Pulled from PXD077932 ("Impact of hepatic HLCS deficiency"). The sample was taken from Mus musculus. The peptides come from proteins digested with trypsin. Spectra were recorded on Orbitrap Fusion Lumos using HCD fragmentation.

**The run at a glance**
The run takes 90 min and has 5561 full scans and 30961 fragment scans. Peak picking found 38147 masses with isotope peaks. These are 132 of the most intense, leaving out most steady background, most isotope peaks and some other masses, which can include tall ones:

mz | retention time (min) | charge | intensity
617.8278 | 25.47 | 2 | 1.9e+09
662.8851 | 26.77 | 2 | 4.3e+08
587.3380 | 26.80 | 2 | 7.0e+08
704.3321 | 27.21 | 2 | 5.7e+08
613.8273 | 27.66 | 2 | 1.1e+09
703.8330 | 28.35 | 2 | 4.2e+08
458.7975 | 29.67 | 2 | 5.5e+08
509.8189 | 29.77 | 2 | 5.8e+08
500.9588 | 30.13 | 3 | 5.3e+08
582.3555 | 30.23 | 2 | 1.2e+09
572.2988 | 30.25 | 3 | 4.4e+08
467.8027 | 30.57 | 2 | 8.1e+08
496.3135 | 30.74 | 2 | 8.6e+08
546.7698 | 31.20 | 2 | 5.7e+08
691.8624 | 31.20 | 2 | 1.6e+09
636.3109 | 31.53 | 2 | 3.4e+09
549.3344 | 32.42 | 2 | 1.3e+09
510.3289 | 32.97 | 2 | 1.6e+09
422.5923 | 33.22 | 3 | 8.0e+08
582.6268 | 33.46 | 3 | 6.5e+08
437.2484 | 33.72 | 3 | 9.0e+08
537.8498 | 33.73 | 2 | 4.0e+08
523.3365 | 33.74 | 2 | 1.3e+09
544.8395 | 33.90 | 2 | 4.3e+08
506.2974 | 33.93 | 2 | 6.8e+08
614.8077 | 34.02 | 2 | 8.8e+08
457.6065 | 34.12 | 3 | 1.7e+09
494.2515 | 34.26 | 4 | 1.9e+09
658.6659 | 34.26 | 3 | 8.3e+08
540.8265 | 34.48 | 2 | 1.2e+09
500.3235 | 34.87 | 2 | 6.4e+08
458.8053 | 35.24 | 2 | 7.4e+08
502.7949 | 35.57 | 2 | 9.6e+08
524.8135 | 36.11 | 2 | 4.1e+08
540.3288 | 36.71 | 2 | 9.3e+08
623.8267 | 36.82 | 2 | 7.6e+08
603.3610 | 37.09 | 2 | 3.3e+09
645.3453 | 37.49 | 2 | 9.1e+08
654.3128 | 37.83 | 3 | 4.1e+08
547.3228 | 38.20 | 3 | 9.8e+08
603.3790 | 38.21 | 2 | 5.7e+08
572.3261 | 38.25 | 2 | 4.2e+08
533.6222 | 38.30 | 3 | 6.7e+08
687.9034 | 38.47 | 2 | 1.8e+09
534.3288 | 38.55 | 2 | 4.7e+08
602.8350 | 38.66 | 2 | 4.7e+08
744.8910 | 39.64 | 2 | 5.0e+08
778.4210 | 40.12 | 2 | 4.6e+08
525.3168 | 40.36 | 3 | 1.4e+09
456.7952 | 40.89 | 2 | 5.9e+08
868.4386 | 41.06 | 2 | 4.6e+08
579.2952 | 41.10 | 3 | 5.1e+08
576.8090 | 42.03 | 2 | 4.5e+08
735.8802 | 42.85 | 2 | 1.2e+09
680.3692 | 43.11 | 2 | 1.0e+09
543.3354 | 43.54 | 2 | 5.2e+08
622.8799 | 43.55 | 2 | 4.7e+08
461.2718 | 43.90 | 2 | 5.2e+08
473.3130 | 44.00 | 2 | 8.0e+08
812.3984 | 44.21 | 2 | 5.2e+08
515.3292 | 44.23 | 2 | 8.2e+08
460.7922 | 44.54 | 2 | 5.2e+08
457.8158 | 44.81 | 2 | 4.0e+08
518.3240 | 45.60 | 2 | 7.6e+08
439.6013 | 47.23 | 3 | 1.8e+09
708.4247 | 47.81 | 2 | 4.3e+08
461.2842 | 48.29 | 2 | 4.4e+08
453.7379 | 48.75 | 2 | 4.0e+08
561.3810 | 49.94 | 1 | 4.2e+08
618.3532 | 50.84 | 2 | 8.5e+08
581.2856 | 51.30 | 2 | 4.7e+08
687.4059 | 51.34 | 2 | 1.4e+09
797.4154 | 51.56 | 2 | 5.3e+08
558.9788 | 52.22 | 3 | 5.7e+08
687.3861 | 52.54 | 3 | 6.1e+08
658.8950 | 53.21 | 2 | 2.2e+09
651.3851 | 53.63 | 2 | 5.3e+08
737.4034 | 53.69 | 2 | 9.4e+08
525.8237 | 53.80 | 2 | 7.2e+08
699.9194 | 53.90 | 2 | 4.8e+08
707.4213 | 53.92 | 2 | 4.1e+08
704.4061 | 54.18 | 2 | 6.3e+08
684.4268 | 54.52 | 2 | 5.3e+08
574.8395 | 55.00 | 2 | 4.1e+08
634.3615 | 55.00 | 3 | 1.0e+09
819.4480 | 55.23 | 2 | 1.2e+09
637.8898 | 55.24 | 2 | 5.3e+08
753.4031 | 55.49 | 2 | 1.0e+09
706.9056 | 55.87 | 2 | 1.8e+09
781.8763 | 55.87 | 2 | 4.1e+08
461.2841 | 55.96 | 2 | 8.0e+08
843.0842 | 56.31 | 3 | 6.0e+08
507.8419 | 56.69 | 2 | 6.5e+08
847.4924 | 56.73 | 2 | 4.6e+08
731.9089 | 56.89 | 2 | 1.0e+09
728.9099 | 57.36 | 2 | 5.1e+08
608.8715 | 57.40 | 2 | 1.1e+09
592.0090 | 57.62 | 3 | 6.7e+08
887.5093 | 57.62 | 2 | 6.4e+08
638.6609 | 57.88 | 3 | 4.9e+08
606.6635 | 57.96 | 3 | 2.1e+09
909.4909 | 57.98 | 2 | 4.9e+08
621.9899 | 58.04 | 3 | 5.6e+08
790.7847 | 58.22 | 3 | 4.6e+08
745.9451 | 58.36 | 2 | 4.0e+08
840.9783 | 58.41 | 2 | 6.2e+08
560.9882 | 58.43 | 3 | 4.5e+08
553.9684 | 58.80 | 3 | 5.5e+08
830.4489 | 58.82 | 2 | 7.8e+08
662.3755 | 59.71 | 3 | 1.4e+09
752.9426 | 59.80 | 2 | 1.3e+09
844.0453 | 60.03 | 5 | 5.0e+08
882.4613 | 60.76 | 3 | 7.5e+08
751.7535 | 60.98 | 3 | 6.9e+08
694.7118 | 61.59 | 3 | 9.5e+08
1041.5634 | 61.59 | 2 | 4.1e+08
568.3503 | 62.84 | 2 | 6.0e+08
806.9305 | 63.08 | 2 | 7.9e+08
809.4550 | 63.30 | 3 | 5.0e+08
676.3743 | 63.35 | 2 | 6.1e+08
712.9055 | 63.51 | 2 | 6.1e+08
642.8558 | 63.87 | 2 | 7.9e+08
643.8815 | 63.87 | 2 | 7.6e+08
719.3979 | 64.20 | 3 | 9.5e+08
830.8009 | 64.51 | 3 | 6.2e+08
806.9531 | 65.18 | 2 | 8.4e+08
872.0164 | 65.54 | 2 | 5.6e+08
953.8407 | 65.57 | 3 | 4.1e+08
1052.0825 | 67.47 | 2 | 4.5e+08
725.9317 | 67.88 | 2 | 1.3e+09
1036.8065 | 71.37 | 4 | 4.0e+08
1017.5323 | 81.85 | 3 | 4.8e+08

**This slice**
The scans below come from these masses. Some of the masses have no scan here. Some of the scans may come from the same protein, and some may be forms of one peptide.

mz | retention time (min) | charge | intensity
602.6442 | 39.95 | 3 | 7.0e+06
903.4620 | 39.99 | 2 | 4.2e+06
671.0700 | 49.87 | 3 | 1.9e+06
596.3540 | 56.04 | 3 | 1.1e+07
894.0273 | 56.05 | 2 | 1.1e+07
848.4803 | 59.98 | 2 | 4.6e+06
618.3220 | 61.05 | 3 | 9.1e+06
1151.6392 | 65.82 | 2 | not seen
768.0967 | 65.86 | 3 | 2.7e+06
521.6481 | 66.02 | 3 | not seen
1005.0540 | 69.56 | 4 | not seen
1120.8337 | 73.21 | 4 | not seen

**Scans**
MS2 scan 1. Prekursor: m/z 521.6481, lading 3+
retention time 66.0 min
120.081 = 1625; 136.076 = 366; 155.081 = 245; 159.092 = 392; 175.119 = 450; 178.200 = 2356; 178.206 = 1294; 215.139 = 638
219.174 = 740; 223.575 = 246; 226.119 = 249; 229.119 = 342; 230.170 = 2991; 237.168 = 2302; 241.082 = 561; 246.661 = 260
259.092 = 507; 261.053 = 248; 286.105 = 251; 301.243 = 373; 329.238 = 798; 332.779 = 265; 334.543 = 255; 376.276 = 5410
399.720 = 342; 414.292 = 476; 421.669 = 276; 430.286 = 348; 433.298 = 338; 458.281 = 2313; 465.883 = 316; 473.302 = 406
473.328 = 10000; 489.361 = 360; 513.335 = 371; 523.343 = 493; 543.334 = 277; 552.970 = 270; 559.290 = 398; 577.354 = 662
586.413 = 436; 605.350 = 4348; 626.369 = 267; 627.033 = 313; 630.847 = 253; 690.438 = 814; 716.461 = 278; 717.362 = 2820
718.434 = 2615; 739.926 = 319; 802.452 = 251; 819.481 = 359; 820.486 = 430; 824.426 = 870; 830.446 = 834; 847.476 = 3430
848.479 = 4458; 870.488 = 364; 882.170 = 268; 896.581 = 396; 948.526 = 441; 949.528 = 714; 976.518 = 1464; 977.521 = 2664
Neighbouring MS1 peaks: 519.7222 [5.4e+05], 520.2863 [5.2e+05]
Fragment matches: 376.276 y1; 473.328 y2; 237.168 y2²⁺; 586.413 y3; 329.238 b1; 458.281 b2; 605.350 b3; 718.434 b4; 847.476 b5; 976.518 b6; 301.243 a1; 430.286 a2; 577.354 a3; 690.438 a4; 819.481 a5; 948.526 a6; 241.082 EE-H2O internal; 259.092 EE internal; 120.081 immonium F; 230.170 cleaved tag; 820.486 a5 M+1; 848.479 b5 M+1; 949.528 a6 M+1; 977.521 b6 M+1
Rank 1: [TMT6plex]-VEFIEELPK[TMT6plex] with an M+1 precursor, probability 0.99

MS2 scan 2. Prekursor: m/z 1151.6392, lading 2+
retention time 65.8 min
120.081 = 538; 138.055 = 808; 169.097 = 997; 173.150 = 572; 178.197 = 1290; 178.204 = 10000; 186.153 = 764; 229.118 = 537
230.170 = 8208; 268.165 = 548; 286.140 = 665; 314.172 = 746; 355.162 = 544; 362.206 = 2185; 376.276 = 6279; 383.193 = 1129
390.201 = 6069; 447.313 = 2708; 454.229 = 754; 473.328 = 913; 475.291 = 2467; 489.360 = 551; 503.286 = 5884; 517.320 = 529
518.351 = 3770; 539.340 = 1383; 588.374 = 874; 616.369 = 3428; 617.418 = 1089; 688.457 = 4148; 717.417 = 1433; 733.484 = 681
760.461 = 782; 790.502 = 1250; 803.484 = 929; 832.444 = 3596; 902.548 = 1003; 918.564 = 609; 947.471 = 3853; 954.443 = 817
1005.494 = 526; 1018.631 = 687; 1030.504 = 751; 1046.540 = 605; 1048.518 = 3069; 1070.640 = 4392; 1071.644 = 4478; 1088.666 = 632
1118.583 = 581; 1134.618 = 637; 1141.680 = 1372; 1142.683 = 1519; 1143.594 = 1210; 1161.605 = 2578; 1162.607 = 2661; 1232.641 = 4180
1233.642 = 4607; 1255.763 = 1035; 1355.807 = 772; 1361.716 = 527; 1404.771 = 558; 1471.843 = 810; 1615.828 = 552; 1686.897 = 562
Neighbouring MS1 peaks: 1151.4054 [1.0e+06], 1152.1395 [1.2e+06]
Fragment matches: 376.276 y1; 447.313 y2; 518.351 y3; 617.418 y4; 688.457 y5; 803.484 y6; 902.548 y7; 1070.640 y9; 1141.680 y10; 1355.807 y12; 390.201 b1; 503.286 b2; 616.369 b3; 717.417 b4; 832.444 b5; 947.471 b6; 1048.518 b7; 1161.605 b8; 1232.641 b9; 1030.504 b7-H2O; 1143.594 b8-H2O; 362.206 a1; 475.291 a2; 588.374 a3; 169.097 AP internal; 268.165 PAV internal; 286.140 AVD internal; 383.193 PAVD internal; 454.229 PAVDA internal; 230.170 cleaved tag; 1071.644 y9 M+1; 1142.683 y10 M+1; 1162.607 b8 M+1; 1233.642 b9 M+1
Rank 1: [TMT6plex]-C[Carbamidomethyl]IITDDTLAPAVDAVAAK[TMT6plex], probability 0.99

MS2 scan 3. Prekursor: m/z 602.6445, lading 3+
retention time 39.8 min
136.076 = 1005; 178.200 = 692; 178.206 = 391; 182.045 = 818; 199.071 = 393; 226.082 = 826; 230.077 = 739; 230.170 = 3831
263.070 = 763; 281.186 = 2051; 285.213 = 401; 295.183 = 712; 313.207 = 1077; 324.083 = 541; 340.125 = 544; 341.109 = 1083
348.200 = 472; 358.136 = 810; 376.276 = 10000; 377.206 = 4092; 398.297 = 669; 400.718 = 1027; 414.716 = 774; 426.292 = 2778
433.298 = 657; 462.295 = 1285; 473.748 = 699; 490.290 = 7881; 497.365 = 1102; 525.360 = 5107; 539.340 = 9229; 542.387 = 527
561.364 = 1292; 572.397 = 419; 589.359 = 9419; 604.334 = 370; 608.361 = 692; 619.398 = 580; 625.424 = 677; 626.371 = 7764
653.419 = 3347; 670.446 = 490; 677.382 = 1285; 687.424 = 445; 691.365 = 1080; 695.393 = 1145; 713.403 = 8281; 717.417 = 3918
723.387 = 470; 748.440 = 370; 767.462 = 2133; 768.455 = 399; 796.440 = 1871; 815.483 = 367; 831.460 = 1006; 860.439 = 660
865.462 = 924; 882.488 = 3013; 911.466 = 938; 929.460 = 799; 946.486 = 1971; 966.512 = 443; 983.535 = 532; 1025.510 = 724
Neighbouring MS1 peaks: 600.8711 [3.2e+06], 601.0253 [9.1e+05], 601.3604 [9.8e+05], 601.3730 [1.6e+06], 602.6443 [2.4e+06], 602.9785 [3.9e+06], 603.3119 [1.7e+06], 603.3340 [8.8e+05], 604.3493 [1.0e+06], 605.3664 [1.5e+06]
Fragment matches: 376.276 y1; 539.340 y2; 626.371 y3; 713.403 y4; 860.439 y5; 377.206 b1; 490.290 b2; 589.359 b3; 717.417 b4; 831.460 b5; 946.486 b6; 608.361 y3-H2O; 695.393 y4-H2O; 348.200 y4-H2O²⁺; 796.440 y5-CH4SO; 911.466 y6-CH4SO; 1025.510 y7-CH4SO; 426.292 b2-CH4SO; 525.360 b3-CH4SO; 653.419 b4-CH4SO; 767.462 b5-CH4SO; 882.488 b6-CH4SO; 929.460 b6-NH3; 462.295 a2; 561.364 a3; 230.077 ND internal; 263.070 DM[Oxidation] internal; 358.136 QND internal; 136.076 immonium Y; 230.170 cleaved tag
Rank 1: [TMT6plex]-M[Oxidation]LVQNDM[Oxidation]SSYK[TMT6plex], probability 0.99

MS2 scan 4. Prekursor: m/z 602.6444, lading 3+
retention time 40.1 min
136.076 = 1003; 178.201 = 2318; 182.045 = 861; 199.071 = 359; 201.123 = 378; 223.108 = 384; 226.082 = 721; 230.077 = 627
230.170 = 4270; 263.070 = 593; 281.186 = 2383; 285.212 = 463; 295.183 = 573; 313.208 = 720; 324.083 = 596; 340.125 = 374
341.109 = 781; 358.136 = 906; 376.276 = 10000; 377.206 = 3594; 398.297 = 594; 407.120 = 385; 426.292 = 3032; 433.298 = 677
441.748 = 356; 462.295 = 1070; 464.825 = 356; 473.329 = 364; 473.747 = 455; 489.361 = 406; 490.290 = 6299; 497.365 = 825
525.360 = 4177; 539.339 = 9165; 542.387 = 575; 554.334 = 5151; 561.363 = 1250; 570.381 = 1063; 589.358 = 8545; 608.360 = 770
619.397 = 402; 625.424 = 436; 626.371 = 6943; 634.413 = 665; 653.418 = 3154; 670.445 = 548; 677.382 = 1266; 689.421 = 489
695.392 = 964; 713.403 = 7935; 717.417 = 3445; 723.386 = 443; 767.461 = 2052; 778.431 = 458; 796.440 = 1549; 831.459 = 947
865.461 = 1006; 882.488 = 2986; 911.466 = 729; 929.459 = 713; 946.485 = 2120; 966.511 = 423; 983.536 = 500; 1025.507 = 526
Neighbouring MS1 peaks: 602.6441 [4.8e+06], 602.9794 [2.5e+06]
The same precursor as scan 3 and at about the same time. Recurring here: scan 3's b3, b4, b5, b6, y1, y2, y3 and y4.
Fragment matches: 376.276 y1; 539.339 y2; 626.371 y3; 713.403 y4; 377.206 b1; 490.290 b2; 589.358 b3; 717.417 b4; 831.459 b5; 946.485 b6; 608.360 y3-H2O; 695.392 y4-H2O; 796.440 y5-CH4SO; 911.466 y6-CH4SO; 1025.507 y7-CH4SO; 426.292 b2-CH4SO; 525.360 b3-CH4SO; 653.418 b4-CH4SO; 767.461 b5-CH4SO; 882.488 b6-CH4SO; 929.459 b6-NH3; 462.295 a2; 561.363 a3; 689.421 a4; 230.077 ND internal; 263.070 DM[Oxidation] internal; 358.136 QND internal; 136.076 immonium Y; 230.170 cleaved tag
Rank 1: [TMT6plex]-M[Oxidation]LVQNDM[Oxidation]SSYK[TMT6plex], probability 0.99

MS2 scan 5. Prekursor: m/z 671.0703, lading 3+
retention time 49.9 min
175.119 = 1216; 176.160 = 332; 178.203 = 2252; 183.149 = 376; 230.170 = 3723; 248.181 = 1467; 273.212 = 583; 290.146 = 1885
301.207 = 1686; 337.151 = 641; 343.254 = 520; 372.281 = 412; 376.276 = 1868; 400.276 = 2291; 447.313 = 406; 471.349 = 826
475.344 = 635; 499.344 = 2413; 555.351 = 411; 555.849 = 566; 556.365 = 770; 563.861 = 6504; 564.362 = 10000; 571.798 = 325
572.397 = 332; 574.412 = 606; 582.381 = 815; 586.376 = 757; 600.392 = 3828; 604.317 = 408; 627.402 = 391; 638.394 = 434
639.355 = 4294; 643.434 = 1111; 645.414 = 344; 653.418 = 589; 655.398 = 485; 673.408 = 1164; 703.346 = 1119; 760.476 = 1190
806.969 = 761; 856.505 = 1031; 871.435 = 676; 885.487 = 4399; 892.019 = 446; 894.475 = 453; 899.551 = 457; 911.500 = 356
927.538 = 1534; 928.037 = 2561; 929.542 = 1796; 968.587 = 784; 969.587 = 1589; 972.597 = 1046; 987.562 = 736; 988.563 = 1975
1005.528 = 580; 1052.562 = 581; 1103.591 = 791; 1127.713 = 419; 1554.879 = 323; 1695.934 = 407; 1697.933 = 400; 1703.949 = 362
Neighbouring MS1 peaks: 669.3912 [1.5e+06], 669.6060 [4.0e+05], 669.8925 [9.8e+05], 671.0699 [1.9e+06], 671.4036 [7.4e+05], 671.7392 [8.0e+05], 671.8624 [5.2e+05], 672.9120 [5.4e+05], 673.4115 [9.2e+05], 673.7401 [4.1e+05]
Fragment matches: 376.276 y1; 475.344 y2; 574.412 y3; 760.476 y5; 563.861 y8²⁺; 301.207 b1; 400.276 b2; 499.344 b3; 586.376 b4; 673.408 b5; 885.487 b7; 899.551 y6-NH3; 555.351 y8-NH3²⁺; 655.398 b5-H2O; 273.212 a1; 372.281 a2; 471.349 a3; 645.414 a5; 230.170 cleaved tag; 555.849 y8-NH3²⁺ M+1
Rank 1: [TMT6plex]-AVVSSPDPIRGEVVK[TMT6plex], probability 0.99

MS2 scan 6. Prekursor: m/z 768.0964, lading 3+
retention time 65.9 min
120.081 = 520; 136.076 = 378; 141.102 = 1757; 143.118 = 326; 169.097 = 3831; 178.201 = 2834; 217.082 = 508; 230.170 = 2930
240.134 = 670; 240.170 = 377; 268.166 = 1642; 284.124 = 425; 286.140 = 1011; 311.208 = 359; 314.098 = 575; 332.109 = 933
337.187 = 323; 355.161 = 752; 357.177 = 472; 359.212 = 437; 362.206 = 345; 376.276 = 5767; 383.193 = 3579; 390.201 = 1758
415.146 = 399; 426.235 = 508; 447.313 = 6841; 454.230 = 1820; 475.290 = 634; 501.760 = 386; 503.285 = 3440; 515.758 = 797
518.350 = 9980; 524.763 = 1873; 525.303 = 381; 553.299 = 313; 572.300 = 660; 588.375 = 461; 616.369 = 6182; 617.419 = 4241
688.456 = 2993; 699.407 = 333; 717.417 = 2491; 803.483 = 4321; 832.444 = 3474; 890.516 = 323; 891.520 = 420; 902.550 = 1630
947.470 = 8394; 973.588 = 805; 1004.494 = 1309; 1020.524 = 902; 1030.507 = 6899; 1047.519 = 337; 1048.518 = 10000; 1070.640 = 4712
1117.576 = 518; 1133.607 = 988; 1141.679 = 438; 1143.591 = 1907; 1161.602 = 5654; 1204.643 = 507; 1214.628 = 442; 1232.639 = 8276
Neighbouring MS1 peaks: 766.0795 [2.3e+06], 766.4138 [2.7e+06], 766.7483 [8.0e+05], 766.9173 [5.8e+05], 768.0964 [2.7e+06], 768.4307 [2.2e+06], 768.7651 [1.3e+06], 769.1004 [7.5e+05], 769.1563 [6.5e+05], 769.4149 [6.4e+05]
Same neutral mass as scan 2, at another charge and at about the same time. Recurring here: scan 2's y2, y3, y4, y5, y6, y7, y9 and y10.
Fragment matches: 376.276 y1; 447.313 y2; 518.350 y3; 617.419 y4; 688.456 y5; 803.483 y6; 902.550 y7; 973.588 y8; 1070.640 y9; 1141.679 y10; 390.201 b1; 503.285 b2; 616.369 b3; 717.417 b4; 832.444 b5; 947.470 b6; 1048.518 b7; 1161.602 b8; 1232.639 b9; 699.407 b4-H2O; 1030.507 b7-H2O; 1143.591 b8-H2O; 1214.628 b9-H2O; 362.206 a1; 475.290 a2; 588.375 a3; 1020.524 a7; 1133.607 a8; 1204.643 a9; 141.102 AP-CO internal; 169.097 AP internal; 217.082 TD internal; 240.134 APA internal; 268.166 PAV internal; 286.140 AVD internal; 314.098 TDD-H2O internal; 332.109 TDD internal; 357.177 AVDA internal; 383.193 PAVD internal; 454.230 PAVDA internal; 553.299 PAVDAV internal; 230.170 cleaved tag
Rank 1: [TMT6plex]-C[Carbamidomethyl]IITDDTLAPAVDAVAAK[TMT6plex], probability 0.99

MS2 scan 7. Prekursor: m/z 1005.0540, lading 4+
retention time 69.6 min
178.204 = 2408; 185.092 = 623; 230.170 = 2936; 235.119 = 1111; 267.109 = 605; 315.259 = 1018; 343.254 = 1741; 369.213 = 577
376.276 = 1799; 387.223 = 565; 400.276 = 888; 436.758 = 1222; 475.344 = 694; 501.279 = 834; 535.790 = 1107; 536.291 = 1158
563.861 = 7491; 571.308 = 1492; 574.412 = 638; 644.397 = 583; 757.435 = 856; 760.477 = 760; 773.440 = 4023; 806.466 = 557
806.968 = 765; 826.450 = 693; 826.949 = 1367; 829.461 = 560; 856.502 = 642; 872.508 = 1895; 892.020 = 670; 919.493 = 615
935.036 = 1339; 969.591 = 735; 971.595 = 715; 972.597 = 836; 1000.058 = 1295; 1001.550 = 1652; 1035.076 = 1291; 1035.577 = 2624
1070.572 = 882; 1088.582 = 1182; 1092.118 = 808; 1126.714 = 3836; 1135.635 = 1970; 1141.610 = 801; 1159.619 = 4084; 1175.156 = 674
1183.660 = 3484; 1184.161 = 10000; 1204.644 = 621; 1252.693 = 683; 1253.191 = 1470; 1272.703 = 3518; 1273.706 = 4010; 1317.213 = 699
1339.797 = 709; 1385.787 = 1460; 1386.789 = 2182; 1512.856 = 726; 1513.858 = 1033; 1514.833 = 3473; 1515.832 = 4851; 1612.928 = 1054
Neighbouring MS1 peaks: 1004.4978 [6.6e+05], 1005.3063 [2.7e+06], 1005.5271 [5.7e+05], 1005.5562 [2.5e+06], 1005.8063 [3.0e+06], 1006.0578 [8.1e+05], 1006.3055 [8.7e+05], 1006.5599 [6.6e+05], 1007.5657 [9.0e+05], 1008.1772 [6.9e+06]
Against scan 5, the neutral mass is about 2006.00 Da heavier. Shared peaks include scan 5's y1, y2, y3, y5 and y8²⁺.
Fragment matches: 376.276 y1; 475.344 y2; 574.412 y3; 760.477 y5; 1126.714 y8; 563.861 y8²⁺; 1512.856 y12; 806.466 y13²⁺; 935.036 y16²⁺; 1035.076 y18²⁺; 1183.660 y21²⁺; 919.493 y33⁴⁺; 343.254 b1; 400.276 b2; 644.397 b4; 773.440 b5; 872.508 b6; 1001.550 b7; 1088.582 b8; 1159.619 b9; 1272.703 b10; 1385.787 b11; 1514.833 b12; 826.450 b13²⁺; 1175.156 y21-NH3²⁺; 1070.572 b8-H2O; 1141.610 b9-H2O; 315.259 a1; 185.092 PS internal; 235.119 HP internal; 267.109 EH internal; 369.213 PSIA internal; 230.170 cleaved tag; 806.968 y13²⁺ M+1; 826.949 b13²⁺ M+1; 1035.577 y18²⁺ M+1; 1273.706 b10 M+1; 1386.789 b11 M+1; 1513.858 y12 M+1; 1515.832 b12 M+1
Rank 1: [TMT6plex]-IGPFEVESALIEHPSIAESAVVSSPDPIRGEVVK[TMT6plex], probability 0.99

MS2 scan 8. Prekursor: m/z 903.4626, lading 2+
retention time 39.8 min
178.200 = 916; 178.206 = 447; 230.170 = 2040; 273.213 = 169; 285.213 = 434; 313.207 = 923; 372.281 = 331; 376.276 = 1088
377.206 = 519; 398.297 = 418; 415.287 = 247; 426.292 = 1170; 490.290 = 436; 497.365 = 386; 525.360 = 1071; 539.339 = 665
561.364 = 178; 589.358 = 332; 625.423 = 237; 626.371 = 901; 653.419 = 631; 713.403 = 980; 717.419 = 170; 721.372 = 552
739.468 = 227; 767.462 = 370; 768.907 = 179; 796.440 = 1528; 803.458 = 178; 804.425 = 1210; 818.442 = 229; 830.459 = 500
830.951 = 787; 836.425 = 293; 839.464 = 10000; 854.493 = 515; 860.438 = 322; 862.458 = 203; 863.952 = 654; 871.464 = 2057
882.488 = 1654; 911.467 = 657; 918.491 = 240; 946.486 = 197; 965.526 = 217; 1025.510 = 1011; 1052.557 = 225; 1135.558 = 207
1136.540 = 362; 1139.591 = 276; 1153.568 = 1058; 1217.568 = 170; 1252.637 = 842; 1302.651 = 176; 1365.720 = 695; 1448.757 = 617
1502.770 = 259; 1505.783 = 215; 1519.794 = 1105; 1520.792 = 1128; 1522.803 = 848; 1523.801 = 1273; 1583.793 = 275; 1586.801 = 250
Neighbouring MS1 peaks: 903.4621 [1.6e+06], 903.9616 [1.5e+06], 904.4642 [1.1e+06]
The same neutral mass as scan 4, at another charge and at about the same time. Shared peaks include that scan's b2, b3, b4, b6, y1, y2, y3 and y4.
Fragment matches: 376.276 y1; 539.339 y2; 626.371 y3; 713.403 y4; 860.438 y5; 1217.568 y8; 377.206 b1; 490.290 b2; 589.358 b3; 717.419 b4; 946.486 b6; 796.440 y5-CH4SO; 911.467 y6-CH4SO; 1025.510 y7-CH4SO; 1153.568 y8-CH4SO; 1252.637 y9-CH4SO; 1365.720 y10-CH4SO; 426.292 b2-CH4SO; 525.360 b3-CH4SO; 653.419 b4-CH4SO; 767.462 b5-CH4SO; 882.488 b6-CH4SO; 561.364 a3; 918.491 a6; 871.464 prec-CH4SO²⁺; 230.170 cleaved tag
Rank 1: [TMT6plex]-M[Oxidation]LVQNDM[Oxidation]SSYK[TMT6plex], probability 0.90

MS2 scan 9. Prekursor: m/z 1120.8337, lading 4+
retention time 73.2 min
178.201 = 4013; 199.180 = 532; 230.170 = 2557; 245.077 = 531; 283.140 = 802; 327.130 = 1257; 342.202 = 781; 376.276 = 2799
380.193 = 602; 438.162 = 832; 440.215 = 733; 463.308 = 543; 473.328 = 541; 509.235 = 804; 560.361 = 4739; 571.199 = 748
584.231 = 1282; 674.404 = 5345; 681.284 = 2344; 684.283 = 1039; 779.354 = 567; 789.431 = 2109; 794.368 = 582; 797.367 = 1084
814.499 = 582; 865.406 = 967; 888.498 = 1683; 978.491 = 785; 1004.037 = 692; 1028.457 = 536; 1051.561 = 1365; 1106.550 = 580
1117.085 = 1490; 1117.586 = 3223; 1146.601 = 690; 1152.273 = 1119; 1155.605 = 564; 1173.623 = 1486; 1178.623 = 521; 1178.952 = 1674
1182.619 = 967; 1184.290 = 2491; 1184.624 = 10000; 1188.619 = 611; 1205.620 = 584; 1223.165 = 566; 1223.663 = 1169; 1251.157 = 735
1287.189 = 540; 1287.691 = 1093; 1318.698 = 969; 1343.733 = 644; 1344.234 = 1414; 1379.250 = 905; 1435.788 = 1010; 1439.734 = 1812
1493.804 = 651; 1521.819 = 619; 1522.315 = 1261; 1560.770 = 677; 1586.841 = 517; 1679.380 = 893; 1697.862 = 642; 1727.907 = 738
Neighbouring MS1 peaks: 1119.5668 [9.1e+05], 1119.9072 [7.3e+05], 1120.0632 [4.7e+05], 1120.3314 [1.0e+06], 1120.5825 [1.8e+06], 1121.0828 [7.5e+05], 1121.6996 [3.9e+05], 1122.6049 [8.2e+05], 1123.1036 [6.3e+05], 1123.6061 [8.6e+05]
Fragment matches: 376.276 y1; 463.308 y2; 560.361 y3; 674.404 y4; 789.431 y5; 888.498 y6; 1051.561 y7; 1188.619 y8; 1004.037 y15²⁺; 1117.085 y17²⁺; 1173.623 y18²⁺; 1223.165 y19²⁺; 1287.189 y20²⁺; 1343.733 y21²⁺; 1379.250 y22²⁺; 1435.788 y23²⁺; 1521.819 y25²⁺; 1184.290 y30³⁺; 283.140 PGQ internal; 327.130 DNP internal; 380.193 PPGQ internal; 509.235 PPGQE internal; 584.231 PGQEGD internal; 230.170 cleaved tag; 1117.586 y17²⁺ M+1; 1184.624 y30³⁺ M+1; 1223.663 y19²⁺ M+1; 1287.691 y20²⁺ M+1; 1344.234 y21²⁺ M+1; 1522.315 y25²⁺ M+1
Rank 1: [TMT6plex]-DENGATLPPGQEGDIALQVLPERPFGLFTHYVDNPSK[TMT6plex], probability 0.99

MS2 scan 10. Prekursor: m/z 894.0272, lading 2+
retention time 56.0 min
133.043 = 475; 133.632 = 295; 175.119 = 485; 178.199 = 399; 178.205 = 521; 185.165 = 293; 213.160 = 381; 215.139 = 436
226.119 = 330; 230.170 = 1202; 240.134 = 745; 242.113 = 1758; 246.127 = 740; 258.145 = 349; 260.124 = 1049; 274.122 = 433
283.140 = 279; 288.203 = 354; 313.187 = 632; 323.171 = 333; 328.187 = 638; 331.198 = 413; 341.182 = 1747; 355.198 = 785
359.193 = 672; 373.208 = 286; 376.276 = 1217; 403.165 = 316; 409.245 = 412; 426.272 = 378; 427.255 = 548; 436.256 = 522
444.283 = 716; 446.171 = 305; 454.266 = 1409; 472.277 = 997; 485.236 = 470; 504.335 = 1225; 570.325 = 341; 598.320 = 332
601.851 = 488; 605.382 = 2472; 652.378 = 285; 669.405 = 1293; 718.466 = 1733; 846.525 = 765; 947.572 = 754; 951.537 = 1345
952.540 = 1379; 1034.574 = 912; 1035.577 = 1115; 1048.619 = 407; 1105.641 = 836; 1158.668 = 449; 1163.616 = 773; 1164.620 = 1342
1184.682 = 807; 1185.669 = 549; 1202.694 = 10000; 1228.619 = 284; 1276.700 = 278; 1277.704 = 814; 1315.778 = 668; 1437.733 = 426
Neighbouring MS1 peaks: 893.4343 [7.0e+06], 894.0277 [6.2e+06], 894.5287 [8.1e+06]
Fragment matches: 376.276 y1; 504.335 y2; 605.382 y3; 718.466 y4; 846.525 y5; 947.572 y6; 1048.619 y7; 1105.641 y8; 1202.694 y9; 601.851 y9²⁺; 1315.778 y10; 260.124 b3; 359.193 b4; 472.277 b5; 1184.682 y9-H2O; 1185.669 y9-NH3; 242.113 b3-H2O; 341.182 b4-H2O; 454.266 b5-H2O; 331.198 a4; 444.283 a5; 185.165 VL-CO internal; 213.160 VL internal; 215.139 LT internal; 240.134 GTV-H2O internal; 258.145 GTV internal; 485.236 PGTTQ internal; 598.320 PGTTQL internal; 230.170 cleaved tag
Rank 1: TGTVLIPGTTQLTQK[TMT6plex], probability 0.99

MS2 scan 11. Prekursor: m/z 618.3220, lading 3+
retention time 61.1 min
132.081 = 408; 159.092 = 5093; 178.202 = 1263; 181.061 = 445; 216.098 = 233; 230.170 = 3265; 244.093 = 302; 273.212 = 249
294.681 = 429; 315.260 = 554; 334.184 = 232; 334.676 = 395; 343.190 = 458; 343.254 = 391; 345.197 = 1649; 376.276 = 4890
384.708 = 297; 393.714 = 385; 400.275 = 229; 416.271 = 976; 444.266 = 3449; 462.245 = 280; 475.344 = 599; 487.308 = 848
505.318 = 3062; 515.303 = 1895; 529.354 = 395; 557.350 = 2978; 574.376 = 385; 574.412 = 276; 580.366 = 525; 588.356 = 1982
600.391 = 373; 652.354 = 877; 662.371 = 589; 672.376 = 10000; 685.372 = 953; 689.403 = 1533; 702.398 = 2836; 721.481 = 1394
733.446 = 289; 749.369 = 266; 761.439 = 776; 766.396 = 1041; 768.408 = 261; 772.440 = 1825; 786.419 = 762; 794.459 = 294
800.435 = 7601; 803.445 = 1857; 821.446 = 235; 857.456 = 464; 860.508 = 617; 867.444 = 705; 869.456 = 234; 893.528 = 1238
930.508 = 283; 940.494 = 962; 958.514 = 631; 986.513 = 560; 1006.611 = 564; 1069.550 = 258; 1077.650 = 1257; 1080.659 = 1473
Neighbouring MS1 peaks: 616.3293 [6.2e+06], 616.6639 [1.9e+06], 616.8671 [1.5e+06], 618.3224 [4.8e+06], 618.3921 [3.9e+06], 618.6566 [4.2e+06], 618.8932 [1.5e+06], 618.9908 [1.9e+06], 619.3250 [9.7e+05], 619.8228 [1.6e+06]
Fragment matches: 376.276 y1; 505.318 y2; 652.354 y3; 766.396 y4; 867.444 y5; 345.197 b1; 444.266 b2; 557.350 b3; 672.376 b4; 800.435 b5; 986.513 b6; 487.308 y2-H2O; 588.356 y3-CH4SO; 702.398 y4-CH4SO; 749.369 y4-NH3; 803.445 y5-CH4SO; 1069.550 b7-H2O; 416.271 a2; 529.354 a3; 772.440 a5; 958.514 a6; 216.098 TN internal; 244.093 DQ internal; 159.092 immonium W; 230.170 cleaved tag
Rank 1: [TMT6plex]-DVLDQWTNM[Oxidation]EK[TMT6plex], probability 0.99

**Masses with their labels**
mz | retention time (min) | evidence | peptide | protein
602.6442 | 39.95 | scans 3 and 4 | [TMT6plex]-M[Oxidation]LVQNDM[Oxidation]SSYK[TMT6plex] | Acsm3
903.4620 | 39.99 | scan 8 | [TMT6plex]-M[Oxidation]LVQNDM[Oxidation]SSYK[TMT6plex] | Acsm3
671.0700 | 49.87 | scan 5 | [TMT6plex]-AVVSSPDPIRGEVVK[TMT6plex] | Acsm3 (or a close relative)
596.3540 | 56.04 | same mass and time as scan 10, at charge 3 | TGTVLIPGTTQLTQK[TMT6plex] | Acsm3
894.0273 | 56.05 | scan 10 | TGTVLIPGTTQLTQK[TMT6plex] | Acsm3
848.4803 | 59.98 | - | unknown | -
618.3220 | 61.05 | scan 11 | [TMT6plex]-DVLDQWTNM[Oxidation]EK[TMT6plex] | Acsm3
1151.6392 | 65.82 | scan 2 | [TMT6plex]-C[Carbamidomethyl]IITDDTLAPAVDAVAAK[TMT6plex] | Acsm3
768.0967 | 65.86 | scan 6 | [TMT6plex]-C[Carbamidomethyl]IITDDTLAPAVDAVAAK[TMT6plex] | Acsm3
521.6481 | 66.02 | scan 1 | [TMT6plex]-VEFIEELPK[TMT6plex] with an M+1 precursor | Acsm3
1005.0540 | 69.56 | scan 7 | [TMT6plex]-IGPFEVESALIEHPSIAESAVVSSPDPIRGEVVK[TMT6plex] | Acsm3
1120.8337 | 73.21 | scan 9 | [TMT6plex]-DENGATLPPGQEGDIALQVLPERPFGLFTHYVDNPSK[TMT6plex] | Acsm3

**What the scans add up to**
- Scans 1, 2, 3, 4, 5, 6, 7, 8, 9, 10 and 11: 8 peptides of Acyl-coenzyme A synthetase ACSM3, mitochondrial (Acsm3, Q3UNX5). These scans cover residues 57-67, 137-151, 164-181, 326-336, 405-441, 482-515 and 553-561 of its 580 residues. 1 of the peptides could also come from a close relative.